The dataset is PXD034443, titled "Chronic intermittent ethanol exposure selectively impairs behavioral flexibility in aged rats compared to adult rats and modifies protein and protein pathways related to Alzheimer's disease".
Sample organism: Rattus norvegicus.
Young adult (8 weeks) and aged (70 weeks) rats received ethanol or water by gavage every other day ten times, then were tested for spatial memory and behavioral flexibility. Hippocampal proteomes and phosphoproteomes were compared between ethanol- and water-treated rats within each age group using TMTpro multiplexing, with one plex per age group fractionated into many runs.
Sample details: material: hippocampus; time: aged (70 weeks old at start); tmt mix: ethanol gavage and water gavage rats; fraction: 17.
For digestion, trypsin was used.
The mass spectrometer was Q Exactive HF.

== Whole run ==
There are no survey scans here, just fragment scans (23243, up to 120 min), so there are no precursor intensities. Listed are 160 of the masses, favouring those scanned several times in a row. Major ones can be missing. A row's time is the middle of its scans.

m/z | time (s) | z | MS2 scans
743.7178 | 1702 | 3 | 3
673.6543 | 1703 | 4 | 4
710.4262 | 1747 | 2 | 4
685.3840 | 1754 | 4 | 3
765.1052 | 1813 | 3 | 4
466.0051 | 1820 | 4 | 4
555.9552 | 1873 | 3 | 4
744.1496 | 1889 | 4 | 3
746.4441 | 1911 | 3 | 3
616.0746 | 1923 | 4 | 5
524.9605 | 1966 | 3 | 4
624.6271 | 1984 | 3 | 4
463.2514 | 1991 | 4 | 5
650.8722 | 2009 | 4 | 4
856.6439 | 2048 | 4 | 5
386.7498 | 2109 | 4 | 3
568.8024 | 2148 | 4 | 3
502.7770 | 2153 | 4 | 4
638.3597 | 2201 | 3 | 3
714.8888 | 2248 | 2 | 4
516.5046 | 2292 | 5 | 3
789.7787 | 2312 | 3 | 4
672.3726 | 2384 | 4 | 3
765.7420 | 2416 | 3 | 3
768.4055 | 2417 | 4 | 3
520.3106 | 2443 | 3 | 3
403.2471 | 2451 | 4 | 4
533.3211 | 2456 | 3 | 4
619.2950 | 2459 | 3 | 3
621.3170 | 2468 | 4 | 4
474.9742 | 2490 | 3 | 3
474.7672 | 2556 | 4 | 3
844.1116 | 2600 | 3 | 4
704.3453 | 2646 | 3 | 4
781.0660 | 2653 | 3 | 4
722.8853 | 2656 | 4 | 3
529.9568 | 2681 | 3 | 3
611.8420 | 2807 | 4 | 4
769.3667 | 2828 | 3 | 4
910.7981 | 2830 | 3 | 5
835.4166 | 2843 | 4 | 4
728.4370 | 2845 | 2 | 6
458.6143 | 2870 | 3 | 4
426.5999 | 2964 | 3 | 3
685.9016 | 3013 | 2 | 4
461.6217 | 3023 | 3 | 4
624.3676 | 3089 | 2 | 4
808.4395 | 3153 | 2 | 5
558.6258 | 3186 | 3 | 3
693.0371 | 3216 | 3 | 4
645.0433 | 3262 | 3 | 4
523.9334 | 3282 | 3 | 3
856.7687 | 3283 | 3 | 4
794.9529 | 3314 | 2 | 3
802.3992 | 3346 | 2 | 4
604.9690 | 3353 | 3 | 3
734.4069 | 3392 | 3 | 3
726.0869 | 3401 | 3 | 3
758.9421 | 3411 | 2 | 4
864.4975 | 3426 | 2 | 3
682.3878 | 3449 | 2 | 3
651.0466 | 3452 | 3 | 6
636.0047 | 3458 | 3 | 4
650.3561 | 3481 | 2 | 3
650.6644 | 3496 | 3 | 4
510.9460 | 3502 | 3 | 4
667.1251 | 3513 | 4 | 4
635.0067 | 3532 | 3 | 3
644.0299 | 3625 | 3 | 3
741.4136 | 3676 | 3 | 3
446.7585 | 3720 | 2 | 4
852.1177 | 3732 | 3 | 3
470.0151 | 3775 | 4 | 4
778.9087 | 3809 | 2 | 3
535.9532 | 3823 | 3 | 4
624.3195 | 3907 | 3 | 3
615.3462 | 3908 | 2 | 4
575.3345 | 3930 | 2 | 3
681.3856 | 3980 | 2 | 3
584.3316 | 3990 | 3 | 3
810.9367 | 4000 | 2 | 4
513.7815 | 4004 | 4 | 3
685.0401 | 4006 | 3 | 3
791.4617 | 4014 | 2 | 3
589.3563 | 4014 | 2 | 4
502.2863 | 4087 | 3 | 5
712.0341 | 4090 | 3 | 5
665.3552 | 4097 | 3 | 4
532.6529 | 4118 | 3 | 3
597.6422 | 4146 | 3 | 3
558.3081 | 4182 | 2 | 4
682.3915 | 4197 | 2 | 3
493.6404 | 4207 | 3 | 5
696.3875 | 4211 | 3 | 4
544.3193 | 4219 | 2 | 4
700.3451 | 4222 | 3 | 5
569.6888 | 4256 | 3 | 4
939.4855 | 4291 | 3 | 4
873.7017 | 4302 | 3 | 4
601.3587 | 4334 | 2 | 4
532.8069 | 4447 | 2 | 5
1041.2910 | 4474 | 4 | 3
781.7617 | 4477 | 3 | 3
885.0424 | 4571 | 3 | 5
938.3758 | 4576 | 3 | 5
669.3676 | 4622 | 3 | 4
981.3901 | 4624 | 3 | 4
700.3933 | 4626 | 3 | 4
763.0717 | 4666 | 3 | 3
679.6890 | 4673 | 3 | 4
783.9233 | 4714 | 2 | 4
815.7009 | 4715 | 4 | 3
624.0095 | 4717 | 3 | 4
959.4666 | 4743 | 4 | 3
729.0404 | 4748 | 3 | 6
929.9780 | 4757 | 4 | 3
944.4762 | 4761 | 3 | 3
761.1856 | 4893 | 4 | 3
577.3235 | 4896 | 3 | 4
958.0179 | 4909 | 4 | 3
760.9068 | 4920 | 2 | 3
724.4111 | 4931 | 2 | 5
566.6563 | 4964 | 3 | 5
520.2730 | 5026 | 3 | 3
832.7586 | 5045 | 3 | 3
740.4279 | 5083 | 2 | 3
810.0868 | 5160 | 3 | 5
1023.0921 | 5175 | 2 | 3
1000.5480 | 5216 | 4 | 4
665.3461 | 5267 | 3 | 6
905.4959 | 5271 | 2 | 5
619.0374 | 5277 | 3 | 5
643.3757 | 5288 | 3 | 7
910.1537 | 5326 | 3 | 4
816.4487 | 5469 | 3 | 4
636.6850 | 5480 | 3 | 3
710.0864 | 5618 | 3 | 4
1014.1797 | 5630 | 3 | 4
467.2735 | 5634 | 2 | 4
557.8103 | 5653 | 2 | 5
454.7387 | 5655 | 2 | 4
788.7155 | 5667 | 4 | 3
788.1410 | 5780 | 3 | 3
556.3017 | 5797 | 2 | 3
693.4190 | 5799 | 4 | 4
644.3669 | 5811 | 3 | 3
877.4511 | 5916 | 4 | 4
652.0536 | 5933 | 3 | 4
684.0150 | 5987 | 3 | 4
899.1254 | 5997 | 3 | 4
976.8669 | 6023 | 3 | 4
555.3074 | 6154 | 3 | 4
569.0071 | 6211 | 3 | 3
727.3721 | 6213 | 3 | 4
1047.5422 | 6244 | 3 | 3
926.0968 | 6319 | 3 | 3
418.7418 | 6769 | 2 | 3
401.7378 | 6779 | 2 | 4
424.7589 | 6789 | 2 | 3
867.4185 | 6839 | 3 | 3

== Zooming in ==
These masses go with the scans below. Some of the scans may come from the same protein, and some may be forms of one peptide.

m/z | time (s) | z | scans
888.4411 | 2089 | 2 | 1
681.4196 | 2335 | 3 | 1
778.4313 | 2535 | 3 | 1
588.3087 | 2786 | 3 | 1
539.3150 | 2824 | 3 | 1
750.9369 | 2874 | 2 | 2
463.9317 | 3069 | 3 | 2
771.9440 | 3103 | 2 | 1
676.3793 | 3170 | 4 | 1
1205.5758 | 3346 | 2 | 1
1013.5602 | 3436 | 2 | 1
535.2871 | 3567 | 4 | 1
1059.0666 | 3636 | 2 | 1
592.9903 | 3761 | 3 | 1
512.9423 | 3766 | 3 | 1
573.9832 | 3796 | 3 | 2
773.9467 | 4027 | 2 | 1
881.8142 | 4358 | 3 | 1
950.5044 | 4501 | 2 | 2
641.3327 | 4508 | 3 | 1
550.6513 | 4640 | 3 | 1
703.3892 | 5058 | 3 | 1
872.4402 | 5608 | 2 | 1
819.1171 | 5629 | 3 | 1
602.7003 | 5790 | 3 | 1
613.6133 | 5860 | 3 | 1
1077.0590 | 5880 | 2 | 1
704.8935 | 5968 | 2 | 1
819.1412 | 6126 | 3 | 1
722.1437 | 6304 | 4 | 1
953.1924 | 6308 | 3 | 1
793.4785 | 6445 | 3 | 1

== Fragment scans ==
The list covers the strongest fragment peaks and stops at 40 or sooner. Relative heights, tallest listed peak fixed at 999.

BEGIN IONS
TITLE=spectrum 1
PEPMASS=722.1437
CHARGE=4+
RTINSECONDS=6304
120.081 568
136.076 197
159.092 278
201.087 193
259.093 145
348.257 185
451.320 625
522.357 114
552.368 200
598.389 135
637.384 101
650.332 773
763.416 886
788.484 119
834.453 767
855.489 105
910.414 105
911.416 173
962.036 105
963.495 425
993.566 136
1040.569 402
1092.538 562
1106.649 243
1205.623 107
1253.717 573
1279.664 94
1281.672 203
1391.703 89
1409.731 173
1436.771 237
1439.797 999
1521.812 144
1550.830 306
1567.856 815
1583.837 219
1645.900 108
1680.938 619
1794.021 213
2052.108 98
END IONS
Best match: [TMTpro]-DTELAEELLQWFLQEEK[TMTpro]R
Probability: 0.99
Assignments: 120.081 -> Imm-F; 159.092 -> Imm-W; 201.087 -> internal AE; 259.093 -> internal EE; 650.332 -> b3; 763.416 -> b4; 834.453 -> b5; 962.036 -> y12 2+; 963.495 -> b6; 993.566 -> y5; 1092.538 -> b7; 1106.649 -> y6; 1205.623 -> b8; 1253.717 -> y7; 1439.797 -> y8; 1550.830 -> y9-NH3; 1567.856 -> y9; 1680.938 -> y10; 1794.021 -> y11; 2052.108 -> y13

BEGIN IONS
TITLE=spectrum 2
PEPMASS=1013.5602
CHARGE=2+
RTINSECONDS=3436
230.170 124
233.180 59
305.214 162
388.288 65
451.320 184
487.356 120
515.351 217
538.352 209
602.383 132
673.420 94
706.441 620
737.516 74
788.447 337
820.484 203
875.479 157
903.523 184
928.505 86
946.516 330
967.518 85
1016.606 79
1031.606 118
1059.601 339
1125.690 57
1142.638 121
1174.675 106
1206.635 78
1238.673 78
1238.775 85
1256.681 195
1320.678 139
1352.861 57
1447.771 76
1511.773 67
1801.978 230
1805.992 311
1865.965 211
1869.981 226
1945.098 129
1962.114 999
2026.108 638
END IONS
Best match: [TMTpro]-PISADSAIM[Oxidation]NPASK[TMTpro]
Probability: 0.99
Assignments: 305.214 -> cleaved tag; 451.320 -> y1; 487.356 -> a2; 515.351 -> b2; 538.352 -> y2; 602.383 -> b3; 673.420 -> b4; 706.441 -> y4; 788.447 -> b5; 820.484 -> y5; 875.479 -> b6; 903.523 -> y6-CH4SO; 928.505 -> b7-H2O; 946.516 -> b7; 967.518 -> y6; 1016.606 -> y7-CH4SO; 1031.606 -> a8; 1059.601 -> b8; 1142.638 -> b9-CH4SO; 1174.675 -> y9-CH4SO; 1206.635 -> b9; 1238.673 -> y9; 1256.681 -> b10-CH4SO; 1320.678 -> b10; 1447.771 -> y12-CH4SO; 1511.773 -> y12; 2026.108 -> p

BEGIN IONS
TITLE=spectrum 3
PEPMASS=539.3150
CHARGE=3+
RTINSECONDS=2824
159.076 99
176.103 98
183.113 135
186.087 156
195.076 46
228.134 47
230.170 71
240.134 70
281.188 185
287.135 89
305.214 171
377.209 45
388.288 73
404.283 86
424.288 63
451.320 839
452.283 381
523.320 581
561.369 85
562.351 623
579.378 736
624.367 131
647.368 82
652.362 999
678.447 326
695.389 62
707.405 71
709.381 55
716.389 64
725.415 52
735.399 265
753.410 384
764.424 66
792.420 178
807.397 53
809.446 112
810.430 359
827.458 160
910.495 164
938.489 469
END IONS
Best match: [TMTpro]-FAETGQVQK[TMTpro]
Probability: 0.99
Assignments: 159.076 -> internal TG; 186.087 -> internal GQ; 228.134 -> internal QV; 287.135 -> internal TGQ; 305.214 -> cleaved tag; 424.288 -> a1; 451.320 -> y1; 452.283 -> b1; 523.320 -> b2; 561.369 -> y2-H2O; 562.351 -> y2-NH3; 579.378 -> y2; 624.367 -> a3; 652.362 -> b3; 678.447 -> y3; 725.415 -> a4; 735.399 -> b4-H2O; 753.410 -> b4; 792.420 -> b5-H2O; 810.430 -> b5; 910.495 -> a6; 938.489 -> b6

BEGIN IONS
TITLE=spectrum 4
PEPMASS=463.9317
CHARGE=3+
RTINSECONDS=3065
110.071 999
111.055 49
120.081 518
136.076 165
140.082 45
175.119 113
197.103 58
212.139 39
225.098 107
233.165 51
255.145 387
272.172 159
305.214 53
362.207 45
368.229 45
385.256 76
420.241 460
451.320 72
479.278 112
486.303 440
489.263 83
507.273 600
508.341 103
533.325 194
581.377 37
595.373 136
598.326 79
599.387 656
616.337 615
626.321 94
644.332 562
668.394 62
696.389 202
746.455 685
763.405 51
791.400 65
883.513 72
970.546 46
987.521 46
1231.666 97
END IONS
Best match: [TMTpro]-DSHFLTLPR
Probability: 0.99
Assignments: 110.071 -> Imm-H; 120.081 -> Imm-F; 175.119 -> y1; 197.103 -> internal SH-CO; 225.098 -> internal SH; 255.145 -> y2-NH3; 272.172 -> y2; 305.214 -> cleaved tag; 362.207 -> internal FLT; 368.229 -> y3-NH3; 385.256 -> y3; 420.241 -> b1; 479.278 -> a2; 486.303 -> y4; 489.263 -> b2-H2O; 507.273 -> b2; 581.377 -> y5-H2O; 599.387 -> y5; 616.337 -> a3; 626.321 -> b3-H2O; 644.332 -> b3; 746.455 -> y6; 763.405 -> a4; 791.400 -> b4; 883.513 -> y7; 970.546 -> y8; 987.521 -> b6-H2O

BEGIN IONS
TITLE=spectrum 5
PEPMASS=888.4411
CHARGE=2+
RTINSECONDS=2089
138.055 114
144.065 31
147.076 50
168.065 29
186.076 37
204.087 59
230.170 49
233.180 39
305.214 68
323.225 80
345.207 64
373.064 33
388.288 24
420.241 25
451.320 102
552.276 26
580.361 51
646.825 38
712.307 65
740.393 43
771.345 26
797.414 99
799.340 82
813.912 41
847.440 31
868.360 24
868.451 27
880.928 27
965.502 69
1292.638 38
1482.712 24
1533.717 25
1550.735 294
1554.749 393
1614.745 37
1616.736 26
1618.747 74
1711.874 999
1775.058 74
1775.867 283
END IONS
Best match: [TMTpro]-DAM[Oxidation]QYASESK[TMTpro] + a sodium ion in place of a proton (+21.982 Da) (site open)
Probability: 0.30
Assignments: 305.214 -> cleaved tag; 420.241 -> b1; 451.320 -> y1; 847.440 -> y5; 1292.638 -> y9-CH4SO; 1775.867 -> p

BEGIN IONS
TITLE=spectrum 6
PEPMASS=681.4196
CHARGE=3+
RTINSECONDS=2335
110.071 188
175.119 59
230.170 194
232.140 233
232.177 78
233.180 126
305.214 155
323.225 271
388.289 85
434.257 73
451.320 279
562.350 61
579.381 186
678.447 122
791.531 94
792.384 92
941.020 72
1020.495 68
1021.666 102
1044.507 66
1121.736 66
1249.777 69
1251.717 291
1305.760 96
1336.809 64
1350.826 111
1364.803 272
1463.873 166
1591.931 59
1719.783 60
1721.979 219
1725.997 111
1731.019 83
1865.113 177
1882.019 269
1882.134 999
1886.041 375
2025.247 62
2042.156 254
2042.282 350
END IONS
Best match: [TMTpro]-EK[TMTpro]QQELVQK[TMTpro]
Probability: 0.99
Assignments: 305.214 -> cleaved tag; 434.257 -> b1; 451.320 -> y1; 562.350 -> y2-NH3; 579.381 -> y2; 678.447 -> y3; 791.531 -> y4; 1251.717 -> b5; 1336.809 -> a6; 1364.803 -> b6; 1463.873 -> b7; 1591.931 -> b8

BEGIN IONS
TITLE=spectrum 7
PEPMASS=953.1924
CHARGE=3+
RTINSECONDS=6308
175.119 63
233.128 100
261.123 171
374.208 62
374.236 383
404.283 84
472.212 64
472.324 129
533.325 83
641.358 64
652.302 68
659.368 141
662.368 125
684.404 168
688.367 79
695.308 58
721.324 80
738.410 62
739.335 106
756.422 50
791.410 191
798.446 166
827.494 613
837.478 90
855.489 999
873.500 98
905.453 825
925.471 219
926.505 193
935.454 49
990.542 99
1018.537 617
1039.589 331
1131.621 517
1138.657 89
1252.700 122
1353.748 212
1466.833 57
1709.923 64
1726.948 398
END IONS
Best match: [TMTpro]-VEEENIIPYITNVLQNPDLALR
Probability: 0.99
Assignments: 175.119 -> y1; 233.128 -> internal PY-CO; 261.123 -> internal PY; 374.208 -> internal IPY; 404.283 -> b1; 472.324 -> y4; 533.325 -> b2; 662.368 -> b3; 684.404 -> y6; 688.367 -> internal PYITNV; 791.410 -> b4; 798.446 -> y7; 905.453 -> b5; 926.505 -> y8; 990.542 -> a6; 1018.537 -> b6; 1039.589 -> y9; 1131.621 -> b7; 1138.657 -> y10; 1252.700 -> y11; 1353.748 -> y12; 1466.833 -> y13; 1709.923 -> y15-NH3; 1726.948 -> y15

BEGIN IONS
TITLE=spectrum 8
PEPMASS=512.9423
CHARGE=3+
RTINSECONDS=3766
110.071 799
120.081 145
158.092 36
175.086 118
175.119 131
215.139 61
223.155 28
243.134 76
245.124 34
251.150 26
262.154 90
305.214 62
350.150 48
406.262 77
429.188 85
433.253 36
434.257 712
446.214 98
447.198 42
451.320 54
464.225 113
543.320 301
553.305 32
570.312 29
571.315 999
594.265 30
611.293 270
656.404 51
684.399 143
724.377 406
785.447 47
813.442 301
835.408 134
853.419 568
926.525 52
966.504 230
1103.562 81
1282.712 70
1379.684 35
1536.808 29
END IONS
Best match: [TMTpro]-EHLELFW[Oxidation]SR
Probability: 0.90
Assignments: 110.071 -> Imm-H; 120.081 -> Imm-F; 158.092 -> y1-NH3; 175.119 -> y1; 215.139 -> internal LE-CO; 223.155 -> internal HL-CO; 243.134 -> internal LE; 245.124 -> y2-NH3; 251.150 -> internal HL; 262.154 -> y2; 305.214 -> cleaved tag; 350.150 -> internal FW[Oxidation]; 406.262 -> a1; 434.257 -> b1; 446.214 -> y3-H2O; 447.198 -> y3-NH3; 464.225 -> y3; 543.320 -> a2; 553.305 -> b2-H2O; 571.315 -> b2; 594.265 -> y4-NH3; 611.293 -> y4; 656.404 -> a3; 684.399 -> b3; 724.377 -> y5; 785.447 -> a4; 813.442 -> b4; 835.408 -> y6-H2O; 853.419 -> y6; 926.525 -> b5; 966.504 -> y7; 1103.562 -> y8; 1536.808 -> p

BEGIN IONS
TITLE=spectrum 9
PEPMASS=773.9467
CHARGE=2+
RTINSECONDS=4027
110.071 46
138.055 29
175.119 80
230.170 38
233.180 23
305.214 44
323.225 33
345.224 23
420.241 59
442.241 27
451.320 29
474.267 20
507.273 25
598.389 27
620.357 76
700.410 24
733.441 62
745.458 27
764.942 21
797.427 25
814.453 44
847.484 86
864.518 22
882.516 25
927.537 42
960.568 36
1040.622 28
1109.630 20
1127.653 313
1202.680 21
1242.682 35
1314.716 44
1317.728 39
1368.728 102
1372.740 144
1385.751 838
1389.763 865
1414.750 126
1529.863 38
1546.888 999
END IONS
Best match: [TMTpro]-DSLINLQNGIR
Probability: 0.99
Assignments: 175.119 -> y1; 305.214 -> cleaved tag; 345.224 -> y3; 420.241 -> b1; 442.241 -> y4-NH3; 507.273 -> b2; 620.357 -> b3; 700.410 -> y6; 733.441 -> b4; 764.942 -> p-H2O 2+; 797.427 -> y7-NH3; 814.453 -> y7; 847.484 -> b5; 927.537 -> y8; 960.568 -> b6; 1040.622 -> y9; 1127.653 -> y10; 1202.680 -> b8; 1546.888 -> p

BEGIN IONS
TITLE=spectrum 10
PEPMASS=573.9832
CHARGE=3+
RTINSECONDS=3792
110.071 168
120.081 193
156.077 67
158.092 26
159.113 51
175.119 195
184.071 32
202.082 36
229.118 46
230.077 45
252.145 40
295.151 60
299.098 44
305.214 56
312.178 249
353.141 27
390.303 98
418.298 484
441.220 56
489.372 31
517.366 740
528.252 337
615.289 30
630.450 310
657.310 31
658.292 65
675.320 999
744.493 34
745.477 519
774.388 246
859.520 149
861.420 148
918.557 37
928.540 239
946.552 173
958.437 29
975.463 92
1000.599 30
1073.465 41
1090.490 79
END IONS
Best match: [TMTpro]-IVLDNSVFSEHR
Probability: 0.99
Assignments: 110.071 -> Imm-H; 120.081 -> Imm-F; 158.092 -> y1-NH3; 175.119 -> y1; 184.071 -> internal NS-H2O; 202.082 -> internal NS; 229.118 -> internal LD; 230.077 -> internal DN; 295.151 -> y2-NH3; 305.214 -> cleaved tag; 312.178 -> y2; 390.303 -> a1; 418.298 -> b1; 441.220 -> y3; 489.372 -> a2; 517.366 -> b2; 528.252 -> y4; 630.450 -> b3; 657.310 -> y5-H2O; 658.292 -> y5-NH3; 675.320 -> y5; 745.477 -> b4; 774.388 -> y6; 859.520 -> b5; 861.420 -> y7; 918.557 -> a6; 928.540 -> b6-H2O; 946.552 -> b6; 958.437 -> y8-NH3; 975.463 -> y8; 1073.465 -> y9-NH3; 1090.490 -> y9

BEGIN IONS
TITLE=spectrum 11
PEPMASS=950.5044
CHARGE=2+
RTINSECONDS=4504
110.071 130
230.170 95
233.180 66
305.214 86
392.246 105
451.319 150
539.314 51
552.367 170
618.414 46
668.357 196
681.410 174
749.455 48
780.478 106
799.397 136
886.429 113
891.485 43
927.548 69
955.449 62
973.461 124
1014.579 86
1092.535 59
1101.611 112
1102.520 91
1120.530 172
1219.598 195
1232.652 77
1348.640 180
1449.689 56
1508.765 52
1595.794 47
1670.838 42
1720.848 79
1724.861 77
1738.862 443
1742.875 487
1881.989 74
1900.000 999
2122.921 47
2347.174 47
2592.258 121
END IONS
Best match: [TMTpro]-SFEMSSFVETK[TMTpro]
Probability: 0.99
Assignments: 305.214 -> cleaved tag; 392.246 -> b1; 451.319 -> y1; 539.314 -> b2; 552.367 -> y2; 668.357 -> b3; 681.410 -> y3; 780.478 -> y4; 799.397 -> b4; 886.429 -> b5; 927.548 -> y5; 955.449 -> b6-H2O; 973.461 -> b6; 1014.579 -> y6; 1092.535 -> a7; 1101.611 -> y7; 1102.520 -> b7-H2O; 1120.530 -> b7; 1219.598 -> b8; 1232.652 -> y8; 1348.640 -> b9; 1449.689 -> b10; 1508.765 -> y10; 1900.000 -> p

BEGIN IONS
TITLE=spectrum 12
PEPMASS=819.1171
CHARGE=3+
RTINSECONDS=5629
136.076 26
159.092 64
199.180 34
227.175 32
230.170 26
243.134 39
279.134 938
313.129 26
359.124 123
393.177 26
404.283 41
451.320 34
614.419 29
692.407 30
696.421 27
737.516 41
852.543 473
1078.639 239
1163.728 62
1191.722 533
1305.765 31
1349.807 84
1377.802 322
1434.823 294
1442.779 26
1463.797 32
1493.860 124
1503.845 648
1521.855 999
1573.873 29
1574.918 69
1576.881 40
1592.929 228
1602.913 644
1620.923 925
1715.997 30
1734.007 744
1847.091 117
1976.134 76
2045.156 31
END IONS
Best match: [TMTpro]-K[TMTpro]DPELWGSVLLESNPY
Probability: 0.99
Assignments: 136.076 -> Imm-Y; 159.092 -> Imm-W; 199.180 -> internal LL-CO; 227.175 -> internal LL; 243.134 -> internal EL; 279.134 -> y2; 393.177 -> y3; 737.516 -> b1; 852.543 -> b2; 1078.639 -> b4; 1163.728 -> a5; 1191.722 -> b5; 1349.807 -> a6; 1377.802 -> b6; 1434.823 -> b7; 1493.860 -> a8; 1503.845 -> b8-H2O; 1521.855 -> b8; 1592.929 -> a9; 1602.913 -> b9-H2O; 1620.923 -> b9; 1715.997 -> b10-H2O; 1734.007 -> b10; 1847.091 -> b11; 1976.134 -> b12; 2045.156 -> b13-H2O

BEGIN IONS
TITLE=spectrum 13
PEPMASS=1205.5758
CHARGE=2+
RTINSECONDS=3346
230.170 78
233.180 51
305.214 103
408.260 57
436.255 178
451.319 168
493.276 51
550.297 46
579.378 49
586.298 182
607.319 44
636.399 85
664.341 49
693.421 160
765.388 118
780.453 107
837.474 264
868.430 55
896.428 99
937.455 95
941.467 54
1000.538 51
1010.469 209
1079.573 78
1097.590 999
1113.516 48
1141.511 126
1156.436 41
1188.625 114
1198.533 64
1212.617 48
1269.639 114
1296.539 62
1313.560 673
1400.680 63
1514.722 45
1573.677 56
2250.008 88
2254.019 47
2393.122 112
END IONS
Best match: [TMTpro]-MGGGGTMNMGDPYGSGGQK[TMTpro]
Probability: 0.99
Assignments: 305.214 -> cleaved tag; 408.260 -> a1; 436.255 -> b1; 451.319 -> y1; 493.276 -> b2; 550.297 -> b3; 579.378 -> y2; 607.319 -> b4; 636.399 -> y3; 664.341 -> b5; 693.421 -> y4; 765.388 -> b6; 780.453 -> y5; 837.474 -> y6; 868.430 -> a7; 896.428 -> b7; 1000.538 -> y7; 1010.469 -> b8; 1079.573 -> y8-H2O; 1097.590 -> y8; 1113.516 -> a9; 1141.511 -> b9; 1198.533 -> b10; 1212.617 -> y9; 1269.639 -> y10; 1296.539 -> b11-NH3; 1313.560 -> b11; 1400.680 -> y11; 1514.722 -> y12; 1573.677 -> b13

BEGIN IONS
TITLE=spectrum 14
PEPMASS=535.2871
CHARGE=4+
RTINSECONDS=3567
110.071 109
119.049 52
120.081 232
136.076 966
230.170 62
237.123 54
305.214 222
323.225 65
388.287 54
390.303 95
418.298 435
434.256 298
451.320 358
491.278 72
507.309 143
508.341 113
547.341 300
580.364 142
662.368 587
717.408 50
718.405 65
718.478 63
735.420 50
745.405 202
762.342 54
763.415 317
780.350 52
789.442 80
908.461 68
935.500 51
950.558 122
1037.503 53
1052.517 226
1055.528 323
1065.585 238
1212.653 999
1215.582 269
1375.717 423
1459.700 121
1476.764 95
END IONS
Best match: [TMTpro]-LEDTYFDRDVEK[TMTpro]
Probability: 0.99
Assignments: 120.081 -> Imm-F; 136.076 -> Imm-Y; 305.214 -> cleaved tag; 390.303 -> a1; 418.298 -> b1; 451.320 -> y1; 547.341 -> b2; 580.364 -> y2; 662.368 -> b3; 735.420 -> a4; 745.405 -> b4-H2O; 763.415 -> b4; 908.461 -> b5-H2O; 950.558 -> y5; 1055.528 -> b6-H2O; 1065.585 -> y6; 1212.653 -> y7; 1375.717 -> y8; 1459.700 -> b9; 1476.764 -> y9

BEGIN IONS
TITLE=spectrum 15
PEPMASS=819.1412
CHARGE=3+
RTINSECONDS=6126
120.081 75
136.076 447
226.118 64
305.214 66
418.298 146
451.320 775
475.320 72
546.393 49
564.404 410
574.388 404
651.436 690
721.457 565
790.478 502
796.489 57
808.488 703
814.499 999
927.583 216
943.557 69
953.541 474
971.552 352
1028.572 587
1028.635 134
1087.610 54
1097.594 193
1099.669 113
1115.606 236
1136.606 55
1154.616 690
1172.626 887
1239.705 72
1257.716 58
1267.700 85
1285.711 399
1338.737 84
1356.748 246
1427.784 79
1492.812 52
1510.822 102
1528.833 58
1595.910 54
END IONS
Best match: [TMTpro]-IGVFSYGSGLAATLYSLK[TMTpro]
Probability: 0.99
Assignments: 120.081 -> Imm-F; 136.076 -> Imm-Y; 305.214 -> cleaved tag; 418.298 -> b1; 451.320 -> y1; 475.320 -> b2; 546.393 -> a3; 564.404 -> y2; 574.388 -> b3; 651.436 -> y3; 721.457 -> b4; 790.478 -> b5-H2O; 796.489 -> y4-H2O; 808.488 -> b5; 814.499 -> y4; 927.583 -> y5; 943.557 -> a6; 953.541 -> b6-H2O; 971.552 -> b6; 1028.572 -> b7; 1028.635 -> y6; 1087.610 -> a8; 1097.594 -> b8-H2O; 1099.669 -> y7; 1115.606 -> b8; 1154.616 -> b9-H2O; 1172.626 -> b9; 1257.716 -> a10; 1267.700 -> b10-H2O; 1285.711 -> b10; 1338.737 -> b11-H2O; 1356.748 -> b11; 1427.784 -> b12; 1510.822 -> b13-H2O; 1528.833 -> b13

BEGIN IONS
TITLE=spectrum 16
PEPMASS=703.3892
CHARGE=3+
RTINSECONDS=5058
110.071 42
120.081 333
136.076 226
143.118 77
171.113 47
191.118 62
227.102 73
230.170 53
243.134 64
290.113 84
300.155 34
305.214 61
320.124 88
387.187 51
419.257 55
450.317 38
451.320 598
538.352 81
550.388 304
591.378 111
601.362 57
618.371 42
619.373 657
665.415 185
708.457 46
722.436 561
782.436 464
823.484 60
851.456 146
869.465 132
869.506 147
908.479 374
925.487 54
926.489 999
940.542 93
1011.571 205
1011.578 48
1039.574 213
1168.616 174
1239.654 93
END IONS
Best match: [TMTpro]-NSIYSGLEAFGDVK[TMTpro]
Probability: 0.99
Assignments: 120.081 -> Imm-F; 136.076 -> Imm-Y; 143.118 -> internal GL-CO; 171.113 -> internal GL; 243.134 -> internal LE; 300.155 -> internal GLE; 305.214 -> cleaved tag; 320.124 -> internal FGD; 387.187 -> internal SGLE; 419.257 -> b1; 451.320 -> y1; 550.388 -> y2; 591.378 -> a3; 601.362 -> b3-H2O; 619.373 -> b3; 665.415 -> y3; 722.436 -> y4; 782.436 -> b4; 851.456 -> b5-H2O; 869.465 -> b5; 869.506 -> y5; 908.479 -> b6-H2O; 926.489 -> b6; 940.542 -> y6; 1011.578 -> a7; 1039.574 -> b7; 1168.616 -> b8; 1239.654 -> b9

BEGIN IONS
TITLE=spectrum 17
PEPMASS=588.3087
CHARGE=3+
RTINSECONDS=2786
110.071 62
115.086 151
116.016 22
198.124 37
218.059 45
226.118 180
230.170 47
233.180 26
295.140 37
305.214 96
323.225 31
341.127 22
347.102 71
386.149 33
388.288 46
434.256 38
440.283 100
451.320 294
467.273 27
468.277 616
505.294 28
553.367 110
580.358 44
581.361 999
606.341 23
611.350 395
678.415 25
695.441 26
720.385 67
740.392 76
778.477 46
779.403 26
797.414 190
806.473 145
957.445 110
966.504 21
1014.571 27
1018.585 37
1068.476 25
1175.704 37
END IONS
Best match: [TMTpro]-YIPQC[Carbamidomethyl]GEC[Carbamidomethyl]K[TMTpro]
Probability: 0.99
Assignments: 198.124 -> internal PQ-CO; 218.059 -> internal C[Carbamidomethyl]G; 226.118 -> internal PQ; 305.214 -> cleaved tag; 347.102 -> internal C[Carbamidomethyl]GE; 386.149 -> internal PQC[Carbamidomethyl]; 440.283 -> a1; 451.320 -> y1; 468.277 -> b1; 553.367 -> a2; 581.361 -> b2; 611.350 -> y2; 678.415 -> b3; 740.392 -> y3; 778.477 -> a4; 779.403 -> y4-H2O; 797.414 -> y4; 806.473 -> b4; 957.445 -> y5; 966.504 -> b5; 1068.476 -> y6-NH3

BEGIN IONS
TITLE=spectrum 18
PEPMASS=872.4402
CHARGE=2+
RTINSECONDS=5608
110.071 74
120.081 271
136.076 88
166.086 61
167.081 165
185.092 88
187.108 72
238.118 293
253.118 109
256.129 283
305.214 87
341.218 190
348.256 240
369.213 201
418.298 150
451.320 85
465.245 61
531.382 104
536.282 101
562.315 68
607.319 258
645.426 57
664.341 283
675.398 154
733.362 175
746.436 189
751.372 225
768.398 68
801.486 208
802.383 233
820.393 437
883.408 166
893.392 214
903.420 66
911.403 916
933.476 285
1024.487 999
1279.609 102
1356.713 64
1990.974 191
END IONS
Best match: [TMTpro]-C[Carbamidomethyl]AAGSC[Carbamidomethyl]IPSAIVSF
Probability: 0.99
Assignments: 120.081 -> Imm-F; 166.086 -> y1; 167.081 -> internal PS-H2O; 185.092 -> internal PS; 187.108 -> internal VS; 238.118 -> internal PSA-H2O; 253.118 -> y2; 256.129 -> internal PSA; 305.214 -> cleaved tag; 369.213 -> internal IPSA; 465.245 -> b1; 536.282 -> b2; 607.319 -> b3; 664.341 -> b4; 733.362 -> b5-H2O; 751.372 -> b5; 883.408 -> a6; 893.392 -> b6-H2O; 911.403 -> b6; 1024.487 -> b7; 1279.609 -> b10

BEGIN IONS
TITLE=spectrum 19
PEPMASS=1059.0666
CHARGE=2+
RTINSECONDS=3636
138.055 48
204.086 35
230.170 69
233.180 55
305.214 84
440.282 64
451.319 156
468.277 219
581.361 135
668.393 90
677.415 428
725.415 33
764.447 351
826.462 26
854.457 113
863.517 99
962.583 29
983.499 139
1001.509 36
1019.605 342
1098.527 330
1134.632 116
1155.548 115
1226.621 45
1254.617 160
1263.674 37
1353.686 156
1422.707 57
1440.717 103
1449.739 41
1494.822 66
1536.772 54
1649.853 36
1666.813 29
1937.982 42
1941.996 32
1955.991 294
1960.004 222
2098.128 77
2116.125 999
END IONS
Best match: [TMTpro]-YLSGEEN[Deamidated]GVVSPEK[TMTpro]
Probability: 0.99
Assignments: 305.214 -> cleaved tag; 440.282 -> a1; 451.319 -> y1; 468.277 -> b1; 581.361 -> b2; 668.393 -> b3; 677.415 -> y3; 725.415 -> b4; 764.447 -> y4; 826.462 -> a5; 854.457 -> b5; 863.517 -> y5; 962.583 -> y6; 983.499 -> b6; 1019.605 -> y7; 1098.527 -> b7; 1134.632 -> y8; 1155.548 -> b8; 1226.621 -> a9; 1254.617 -> b9; 1263.674 -> y9; 1353.686 -> b10; 1422.707 -> b11-H2O; 1440.717 -> b11; 1449.739 -> y11; 1536.772 -> y12; 1649.853 -> y13; 1666.813 -> b13

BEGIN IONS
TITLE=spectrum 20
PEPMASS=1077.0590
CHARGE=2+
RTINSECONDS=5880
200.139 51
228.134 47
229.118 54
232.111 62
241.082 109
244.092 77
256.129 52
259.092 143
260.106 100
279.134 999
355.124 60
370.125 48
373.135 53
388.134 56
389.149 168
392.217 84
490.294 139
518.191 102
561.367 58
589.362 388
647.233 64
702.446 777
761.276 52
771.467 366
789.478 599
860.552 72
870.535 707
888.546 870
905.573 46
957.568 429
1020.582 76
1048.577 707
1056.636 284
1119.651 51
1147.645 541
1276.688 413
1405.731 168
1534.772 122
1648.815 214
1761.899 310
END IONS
Best match: [TMTpro]-GQVLSVC[Carbamidomethyl]VEEENIIPY
Probability: 0.99
Assignments: 200.139 -> internal QV-CO; 228.134 -> internal QV; 229.118 -> internal VE; 232.111 -> internal VC[Carbamidomethyl]-CO; 241.082 -> internal EE-H2O; 244.092 -> internal EN; 259.092 -> internal EE; 260.106 -> internal VC[Carbamidomethyl]; 279.134 -> y2; 355.124 -> internal EEN-H2O; 370.125 -> internal EEE-H2O; 373.135 -> internal EEN; 388.134 -> internal EEE; 389.149 -> internal C[Carbamidomethyl]VE; 392.217 -> y3; 490.294 -> b2; 518.191 -> internal C[Carbamidomethyl]VEE; 561.367 -> a3; 589.362 -> b3; 702.446 -> b4; 771.467 -> b5-H2O; 789.478 -> b5; 860.552 -> a6; 870.535 -> b6-H2O; 888.546 -> b6; 1020.582 -> a7; 1048.577 -> b7; 1119.651 -> a8; 1147.645 -> b8; 1276.688 -> b9; 1405.731 -> b10; 1534.772 -> b11; 1648.815 -> b12; 1761.899 -> b13

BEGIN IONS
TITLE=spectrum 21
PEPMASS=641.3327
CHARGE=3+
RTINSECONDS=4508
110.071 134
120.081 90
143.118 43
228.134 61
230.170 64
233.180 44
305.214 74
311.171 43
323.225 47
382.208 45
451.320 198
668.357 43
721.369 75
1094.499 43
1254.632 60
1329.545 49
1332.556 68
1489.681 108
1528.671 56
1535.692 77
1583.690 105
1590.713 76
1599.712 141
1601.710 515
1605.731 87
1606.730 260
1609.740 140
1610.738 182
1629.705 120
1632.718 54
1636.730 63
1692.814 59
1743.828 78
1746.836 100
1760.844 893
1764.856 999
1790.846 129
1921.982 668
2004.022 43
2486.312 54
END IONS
Best match: unknown

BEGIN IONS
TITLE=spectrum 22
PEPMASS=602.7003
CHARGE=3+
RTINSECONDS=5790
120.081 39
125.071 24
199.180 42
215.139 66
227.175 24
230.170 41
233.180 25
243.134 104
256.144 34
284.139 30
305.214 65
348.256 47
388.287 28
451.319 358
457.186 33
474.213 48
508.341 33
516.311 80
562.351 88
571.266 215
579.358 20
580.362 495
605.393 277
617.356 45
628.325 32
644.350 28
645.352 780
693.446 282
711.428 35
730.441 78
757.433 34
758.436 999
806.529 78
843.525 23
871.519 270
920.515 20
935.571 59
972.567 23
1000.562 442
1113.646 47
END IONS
Best match: [TMTpro]-PNELIELLEK[TMTpro]
Probability: 0.99
Assignments: 199.180 -> internal LI-CO; 215.139 -> internal EL-CO; 227.175 -> internal LI; 243.134 -> internal EL; 305.214 -> cleaved tag; 451.319 -> y1; 516.311 -> b2; 562.351 -> y2-H2O; 580.362 -> y2; 617.356 -> a3; 628.325 -> b3-NH3; 645.352 -> b3; 693.446 -> y3; 730.441 -> a4; 758.436 -> b4; 806.529 -> y4; 843.525 -> a5; 871.519 -> b5; 935.571 -> y5; 972.567 -> a6; 1000.562 -> b6; 1113.646 -> b7

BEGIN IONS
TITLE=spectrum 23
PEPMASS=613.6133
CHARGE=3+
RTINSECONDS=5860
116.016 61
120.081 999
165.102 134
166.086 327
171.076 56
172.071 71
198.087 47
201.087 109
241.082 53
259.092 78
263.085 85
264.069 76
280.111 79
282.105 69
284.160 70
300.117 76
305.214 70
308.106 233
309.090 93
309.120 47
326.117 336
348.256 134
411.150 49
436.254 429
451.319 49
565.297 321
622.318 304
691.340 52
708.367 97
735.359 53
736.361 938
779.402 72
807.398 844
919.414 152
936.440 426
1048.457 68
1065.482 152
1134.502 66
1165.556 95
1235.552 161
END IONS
Best match: [TMTpro]-MEGNAEESTLFC[Carbamidomethyl]F
Probability: 0.99
Assignments: 120.081 -> Imm-F; 166.086 -> y1; 172.071 -> internal GN; 201.087 -> internal AE; 241.082 -> internal EE-H2O; 259.092 -> internal EE; 305.214 -> cleaved tag; 308.106 -> y2-H2O; 326.117 -> y2; 436.254 -> b1; 565.297 -> b2; 622.318 -> b3; 708.367 -> a4; 736.361 -> b4; 779.402 -> a5; 807.398 -> b5; 919.414 -> b6-NH3; 936.440 -> b6; 1048.457 -> b7-NH3; 1065.482 -> b7; 1134.502 -> b8-H2O; 1235.552 -> b9-H2O

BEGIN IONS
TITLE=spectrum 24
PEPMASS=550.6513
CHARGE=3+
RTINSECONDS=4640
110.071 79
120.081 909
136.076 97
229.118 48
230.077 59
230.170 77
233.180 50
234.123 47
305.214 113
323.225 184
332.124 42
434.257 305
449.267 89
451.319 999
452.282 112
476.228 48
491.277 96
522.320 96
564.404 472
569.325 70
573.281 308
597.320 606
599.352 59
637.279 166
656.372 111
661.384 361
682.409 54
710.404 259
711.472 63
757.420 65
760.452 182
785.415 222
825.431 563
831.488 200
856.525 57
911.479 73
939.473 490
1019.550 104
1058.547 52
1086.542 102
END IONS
Best match: [TMTpro]-EYLDNFIK[TMTpro]
Probability: 0.99
Assignments: 120.081 -> Imm-F; 136.076 -> Imm-Y; 229.118 -> internal LD; 230.077 -> internal DN; 305.214 -> cleaved tag; 434.257 -> b1; 451.319 -> y1; 564.404 -> y2; 569.325 -> a2; 597.320 -> b2; 682.409 -> a3; 710.404 -> b3; 711.472 -> y3; 825.431 -> b4; 911.479 -> a5; 939.473 -> b5; 1058.547 -> a6; 1086.542 -> b6

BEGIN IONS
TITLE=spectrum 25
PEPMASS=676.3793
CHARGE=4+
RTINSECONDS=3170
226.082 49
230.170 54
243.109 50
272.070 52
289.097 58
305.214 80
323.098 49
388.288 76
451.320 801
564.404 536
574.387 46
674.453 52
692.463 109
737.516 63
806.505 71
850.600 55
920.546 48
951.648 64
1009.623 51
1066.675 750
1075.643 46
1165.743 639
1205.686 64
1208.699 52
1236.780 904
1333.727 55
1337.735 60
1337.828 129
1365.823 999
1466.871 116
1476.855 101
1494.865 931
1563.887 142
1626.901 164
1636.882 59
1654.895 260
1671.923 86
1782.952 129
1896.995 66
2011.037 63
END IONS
Best match: [TMTpro]-K[TMTpro]LTDVAEEC[Carbamidomethyl]QNNQLK[TMTpro]
Probability: 0.99
Assignments: 243.109 -> internal QN; 289.097 -> internal C[Carbamidomethyl]Q; 305.214 -> cleaved tag; 451.320 -> y1; 564.404 -> y2; 674.453 -> y3-H2O; 692.463 -> y3; 737.516 -> b1; 806.505 -> y4; 850.600 -> b2; 920.546 -> y5; 951.648 -> b3; 1066.675 -> b4; 1165.743 -> b5; 1236.780 -> b6; 1337.828 -> a7; 1365.823 -> b7; 1466.871 -> a8; 1476.855 -> b8-H2O; 1494.865 -> b8; 1626.901 -> a9; 1636.882 -> b9-H2O; 1654.895 -> b9; 1782.952 -> b10; 1896.995 -> b11; 2011.037 -> b12

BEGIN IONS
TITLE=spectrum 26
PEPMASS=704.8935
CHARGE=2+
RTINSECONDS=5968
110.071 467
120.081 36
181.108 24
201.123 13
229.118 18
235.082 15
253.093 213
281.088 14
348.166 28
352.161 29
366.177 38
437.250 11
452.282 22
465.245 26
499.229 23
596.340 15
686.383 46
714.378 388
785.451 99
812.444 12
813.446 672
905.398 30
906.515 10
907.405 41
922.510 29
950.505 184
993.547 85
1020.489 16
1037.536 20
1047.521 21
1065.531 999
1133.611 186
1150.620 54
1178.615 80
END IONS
Best match: [TMTpro]-FDFVHDLVL
Probability: 0.99
Assignments: 110.071 -> Imm-H; 120.081 -> Imm-F; 201.123 -> internal DL-CO; 229.118 -> internal DL; 253.093 -> internal HD; 352.161 -> internal VHD; 366.177 -> internal HDL; 452.282 -> b1; 465.245 -> internal VHDL; 499.229 -> internal DFVH; 596.340 -> y5; 686.383 -> a3; 714.378 -> b3; 785.451 -> a4; 813.446 -> b4; 922.510 -> a5; 950.505 -> b5; 1037.536 -> a6; 1047.521 -> b6-H2O; 1065.531 -> b6; 1150.620 -> a7; 1178.615 -> b7

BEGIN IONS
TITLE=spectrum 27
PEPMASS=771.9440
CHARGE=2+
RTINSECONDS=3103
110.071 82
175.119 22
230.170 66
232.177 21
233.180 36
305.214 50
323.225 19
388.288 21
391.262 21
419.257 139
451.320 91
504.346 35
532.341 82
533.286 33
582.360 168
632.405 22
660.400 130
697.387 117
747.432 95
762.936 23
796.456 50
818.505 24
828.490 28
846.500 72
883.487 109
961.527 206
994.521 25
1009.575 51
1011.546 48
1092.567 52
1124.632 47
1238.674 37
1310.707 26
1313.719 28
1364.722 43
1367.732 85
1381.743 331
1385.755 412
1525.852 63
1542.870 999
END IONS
Best match: [TMTpro]-NLQSVDMK[TMTpro]
Probability: 0.99
Assignments: 305.214 -> cleaved tag; 391.262 -> a1; 419.257 -> b1; 451.320 -> y1; 504.346 -> a2; 532.341 -> b2; 582.360 -> y2; 632.405 -> a3; 660.400 -> b3; 697.387 -> y3; 747.432 -> b4; 762.936 -> p-H2O 2+; 796.456 -> y4; 818.505 -> a5; 828.490 -> b5-H2O; 846.500 -> b5; 883.487 -> y5; 961.527 -> b6; 994.521 -> y6-NH3; 1011.546 -> y6; 1092.567 -> b7; 1124.632 -> y7; 1542.870 -> p

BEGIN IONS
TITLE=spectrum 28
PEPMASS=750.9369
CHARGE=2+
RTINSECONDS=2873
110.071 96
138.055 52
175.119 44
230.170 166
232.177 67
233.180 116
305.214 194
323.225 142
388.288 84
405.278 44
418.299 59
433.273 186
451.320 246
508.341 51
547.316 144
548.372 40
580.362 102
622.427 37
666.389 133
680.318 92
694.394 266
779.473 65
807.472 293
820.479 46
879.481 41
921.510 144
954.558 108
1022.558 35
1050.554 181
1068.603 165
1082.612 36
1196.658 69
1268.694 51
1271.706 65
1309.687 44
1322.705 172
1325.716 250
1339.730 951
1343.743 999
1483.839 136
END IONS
Best match: [TMTpro]-QNFINEK[TMTpro]
Probability: 0.99
Assignments: 305.214 -> cleaved tag; 405.278 -> a1; 433.273 -> b1; 451.320 -> y1; 547.316 -> b2; 580.362 -> y2; 666.389 -> a3; 779.473 -> a4; 807.472 -> b4; 921.510 -> b5; 954.558 -> y5; 1022.558 -> a6; 1050.554 -> b6; 1068.603 -> y6

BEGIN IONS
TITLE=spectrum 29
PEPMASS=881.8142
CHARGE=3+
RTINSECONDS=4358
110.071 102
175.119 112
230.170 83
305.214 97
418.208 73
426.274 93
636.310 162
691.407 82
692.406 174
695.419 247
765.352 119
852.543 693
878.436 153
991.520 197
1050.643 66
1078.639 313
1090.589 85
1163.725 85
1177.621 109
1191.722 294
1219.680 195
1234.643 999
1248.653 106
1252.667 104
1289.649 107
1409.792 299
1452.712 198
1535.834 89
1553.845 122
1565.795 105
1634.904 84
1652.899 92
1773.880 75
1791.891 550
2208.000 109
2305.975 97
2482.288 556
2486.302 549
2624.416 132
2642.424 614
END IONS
Compared with scan 12, this peptide measures about 188.09 Da heavier. Recurring here: scan 12's b2, b4 and b5.
Best match: [TMTpro]-K[TMTpro]DPELW[Dioxidation]GSVLLESNPYR
Probability: 0.90
Assignments: 175.119 -> y1; 305.214 -> cleaved tag; 418.208 -> y3-NH3; 636.310 -> y5; 765.352 -> y6; 852.543 -> b2; 878.436 -> y7; 991.520 -> y8; 1050.643 -> a4; 1078.639 -> b4; 1090.589 -> y9; 1163.725 -> a5; 1177.621 -> y10; 1191.722 -> b5; 1234.643 -> y11; 1409.792 -> b6; 1452.712 -> y12; 1535.834 -> b8-H2O; 1553.845 -> b8; 1565.795 -> y13; 1634.904 -> b9-H2O; 1652.899 -> b9; 1773.880 -> y15-H2O; 1791.891 -> y15

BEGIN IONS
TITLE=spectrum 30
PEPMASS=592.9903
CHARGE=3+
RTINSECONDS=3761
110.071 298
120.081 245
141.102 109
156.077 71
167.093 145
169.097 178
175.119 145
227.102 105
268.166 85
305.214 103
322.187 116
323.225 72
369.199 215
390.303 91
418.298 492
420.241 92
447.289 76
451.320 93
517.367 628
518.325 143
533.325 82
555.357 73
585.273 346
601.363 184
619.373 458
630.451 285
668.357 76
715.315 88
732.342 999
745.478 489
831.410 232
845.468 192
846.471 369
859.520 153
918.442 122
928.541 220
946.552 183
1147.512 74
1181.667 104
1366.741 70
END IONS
Relative to scan 10, this peptide measures about 57.02 Da heavier. The peaks in common include that scan's b1, b2, b3, b4, b5, b6 and y1. Shifted by that mass: scan 10's y2 to 369.199, y4 to 585.273, y5 to 732.342, y6 to 831.410, y7 to 918.442.
Best match: [TMTpro]-IVLDNSVFSEH[Carbamidomethyl]R
Probability: 0.90
Assignments: 110.071 -> Imm-H; 120.081 -> Imm-F; 175.119 -> y1; 305.214 -> cleaved tag; 369.199 -> y2; 390.303 -> a1; 418.298 -> b1; 517.367 -> b2; 585.273 -> y4; 630.451 -> b3; 715.315 -> y5-NH3; 732.342 -> y5; 745.478 -> b4; 831.410 -> y6; 859.520 -> b5; 918.442 -> y7; 928.541 -> b6-H2O; 946.552 -> b6; 1147.512 -> y9

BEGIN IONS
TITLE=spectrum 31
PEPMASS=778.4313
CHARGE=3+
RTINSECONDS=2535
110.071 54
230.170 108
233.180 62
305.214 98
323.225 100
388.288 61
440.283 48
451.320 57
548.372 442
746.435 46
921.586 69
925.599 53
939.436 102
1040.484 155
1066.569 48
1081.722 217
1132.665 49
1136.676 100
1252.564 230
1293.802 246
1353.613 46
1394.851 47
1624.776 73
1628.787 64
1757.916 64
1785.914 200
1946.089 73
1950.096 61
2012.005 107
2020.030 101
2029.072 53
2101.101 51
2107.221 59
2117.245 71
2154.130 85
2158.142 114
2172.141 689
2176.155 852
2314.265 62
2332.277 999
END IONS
Best match: [TMTpro]-Q[Ammonia-loss]DTGSYTPDTK[TMTpro]PK[TMTpro]
Probability: 0.70
Assignments: 305.214 -> cleaved tag; 451.320 -> y1; 548.372 -> y2; 746.435 -> internal PDTK[TMTpro]; 939.436 -> b6; 1040.484 -> b7; 1081.722 -> y4; 1252.564 -> b9; 1293.802 -> y6; 1353.613 -> b10; 1394.851 -> y7; 1757.916 -> a11; 1785.914 -> b11

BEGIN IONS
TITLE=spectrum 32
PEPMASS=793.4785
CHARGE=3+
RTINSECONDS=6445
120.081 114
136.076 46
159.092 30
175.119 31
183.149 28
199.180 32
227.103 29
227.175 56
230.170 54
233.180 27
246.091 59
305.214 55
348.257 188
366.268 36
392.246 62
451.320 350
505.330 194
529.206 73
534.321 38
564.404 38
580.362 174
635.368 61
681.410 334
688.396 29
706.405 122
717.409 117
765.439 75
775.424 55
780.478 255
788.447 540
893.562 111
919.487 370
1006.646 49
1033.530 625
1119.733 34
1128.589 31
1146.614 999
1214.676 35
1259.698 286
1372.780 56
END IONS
Best match: [TMTpro]-SIPDAMNLILLLVTEK[TMTpro]
Probability: 0.99
Assignments: 199.180 -> internal LI-CO; 227.175 -> internal LI; 246.091 -> internal MN; 305.214 -> cleaved tag; 392.246 -> b1; 451.320 -> y1; 505.330 -> b2; 529.206 -> internal PDAMN; 580.362 -> y2; 681.410 -> y3; 717.409 -> b4; 780.478 -> y4; 788.447 -> b5; 893.562 -> y5; 919.487 -> b6; 1006.646 -> y6; 1033.530 -> b7; 1119.733 -> y7; 1146.614 -> b8; 1259.698 -> b9; 1372.780 -> b10

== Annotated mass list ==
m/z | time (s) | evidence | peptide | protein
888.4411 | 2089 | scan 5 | [TMTpro]-DAM[Oxidation]QYASESK[TMTpro] plus a sodium ion in place of a proton (+21.982 Da), site not determined (only a guess) | Cltc, if the peptide is right
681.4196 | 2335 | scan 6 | [TMTpro]-EK[TMTpro]QQELVQK[TMTpro] | Sbf1
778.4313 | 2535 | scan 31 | [TMTpro]-Q[Ammonia-loss]DTGSYTPDTK[TMTpro]PK[TMTpro] (uncertain) | Mlc1, if the peptide is right
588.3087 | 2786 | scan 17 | [TMTpro]-YIPQC[Carbamidomethyl]GEC[Carbamidomethyl]K[TMTpro] | Adh5
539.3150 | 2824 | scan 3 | [TMTpro]-FAETGQVQK[TMTpro] | Cltc
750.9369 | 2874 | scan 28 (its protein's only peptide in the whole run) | [TMTpro]-QNFINEK[TMTpro] | Bmpr2 (rests on one peptide)
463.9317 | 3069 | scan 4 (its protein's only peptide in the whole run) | [TMTpro]-DSHFLTLPR | Rims2 (rests on one peptide)
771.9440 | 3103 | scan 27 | [TMTpro]-NLQSVDMK[TMTpro] | Cd44
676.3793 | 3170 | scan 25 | [TMTpro]-K[TMTpro]LTDVAEEC[Carbamidomethyl]QNNQLK[TMTpro] | Plcb1
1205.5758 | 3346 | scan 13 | [TMTpro]-MGGGGTMNMGDPYGSGGQK[TMTpro] | Sfpq
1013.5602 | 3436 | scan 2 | [TMTpro]-PISADSAIM[Oxidation]NPASK[TMTpro] | Cltc
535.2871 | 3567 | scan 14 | [TMTpro]-LEDTYFDRDVEK[TMTpro] | Hmgcs1
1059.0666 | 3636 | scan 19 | [TMTpro]-YLSGEEN[Deamidated]GVVSPEK[TMTpro] | Plcb1
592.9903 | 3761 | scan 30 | [TMTpro]-IVLDNSVFSEH[Carbamidomethyl]R | Cltc
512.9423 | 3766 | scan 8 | [TMTpro]-EHLELFW[Oxidation]SR | Cltc
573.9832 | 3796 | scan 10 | [TMTpro]-IVLDNSVFSEHR | Cltc
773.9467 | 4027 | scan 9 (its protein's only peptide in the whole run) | [TMTpro]-DSLINLQNGIR | Gramd1b (rests on one peptide)
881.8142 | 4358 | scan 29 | [TMTpro]-K[TMTpro]DPELW[Dioxidation]GSVLLESNPYR | Cltc
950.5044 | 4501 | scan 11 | [TMTpro]-SFEMSSFVETK[TMTpro] | Plcb1
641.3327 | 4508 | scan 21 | unassigned | -
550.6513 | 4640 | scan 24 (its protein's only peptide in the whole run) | [TMTpro]-EYLDNFIK[TMTpro] | Pak5 (rests on one peptide)
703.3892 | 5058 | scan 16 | [TMTpro]-NSIYSGLEAFGDVK[TMTpro] | Hmgcs1
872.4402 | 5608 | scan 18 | [TMTpro]-C[Carbamidomethyl]AAGSC[Carbamidomethyl]IPSAIVSF | Mlc1
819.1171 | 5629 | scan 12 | [TMTpro]-K[TMTpro]DPELWGSVLLESNPY | Cltc
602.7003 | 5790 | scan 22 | [TMTpro]-PNELIELLEK[TMTpro] | Cltc
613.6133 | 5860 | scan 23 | [TMTpro]-MEGNAEESTLFC[Carbamidomethyl]F | Cltc
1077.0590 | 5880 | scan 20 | [TMTpro]-GQVLSVC[Carbamidomethyl]VEEENIIPY | Cltc
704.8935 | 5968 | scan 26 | [TMTpro]-FDFVHDLVL | Cltc
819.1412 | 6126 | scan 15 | [TMTpro]-IGVFSYGSGLAATLYSLK[TMTpro] | Hmgcs1
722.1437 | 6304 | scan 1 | [TMTpro]-DTELAEELLQWFLQEEK[TMTpro]R | Cltc
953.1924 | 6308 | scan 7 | [TMTpro]-VEEENIIPYITNVLQNPDLALR | Cltc
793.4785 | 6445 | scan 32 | [TMTpro]-SIPDAMNLILLLVTEK[TMTpro] | Lrpprc

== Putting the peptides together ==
- Scans 1, 2, 3, 7, 8, 10, 12, 20, 22, 23, 26, 29 and 30: 12 peptides of Clathrin heavy chain 1 (Cltc, P11442). These scans cover residues 65-78, 206-218, 322-350, 492-500, 781-789, 951-967, 1001-1022, 1334-1342 and 1546-1563 of its 1675 residues. Scan 5 may belong here too.
- Scans 11, 19 and 25: 3 peptides of 1-phosphatidylinositol 4,5-bisphosphate phosphodiesterase beta-1 (Plcb1, P10687). These scans cover residues 298-311, 564-574 and 1041-1055 of its 1216 residues.
- Scans 14, 15 and 16: 3 peptides of Hydroxymethylglutaryl-CoA synthase, cytoplasmic (Hmgcs1, P17425). These scans cover residues 292-317 and 370-387 of its 520 residues.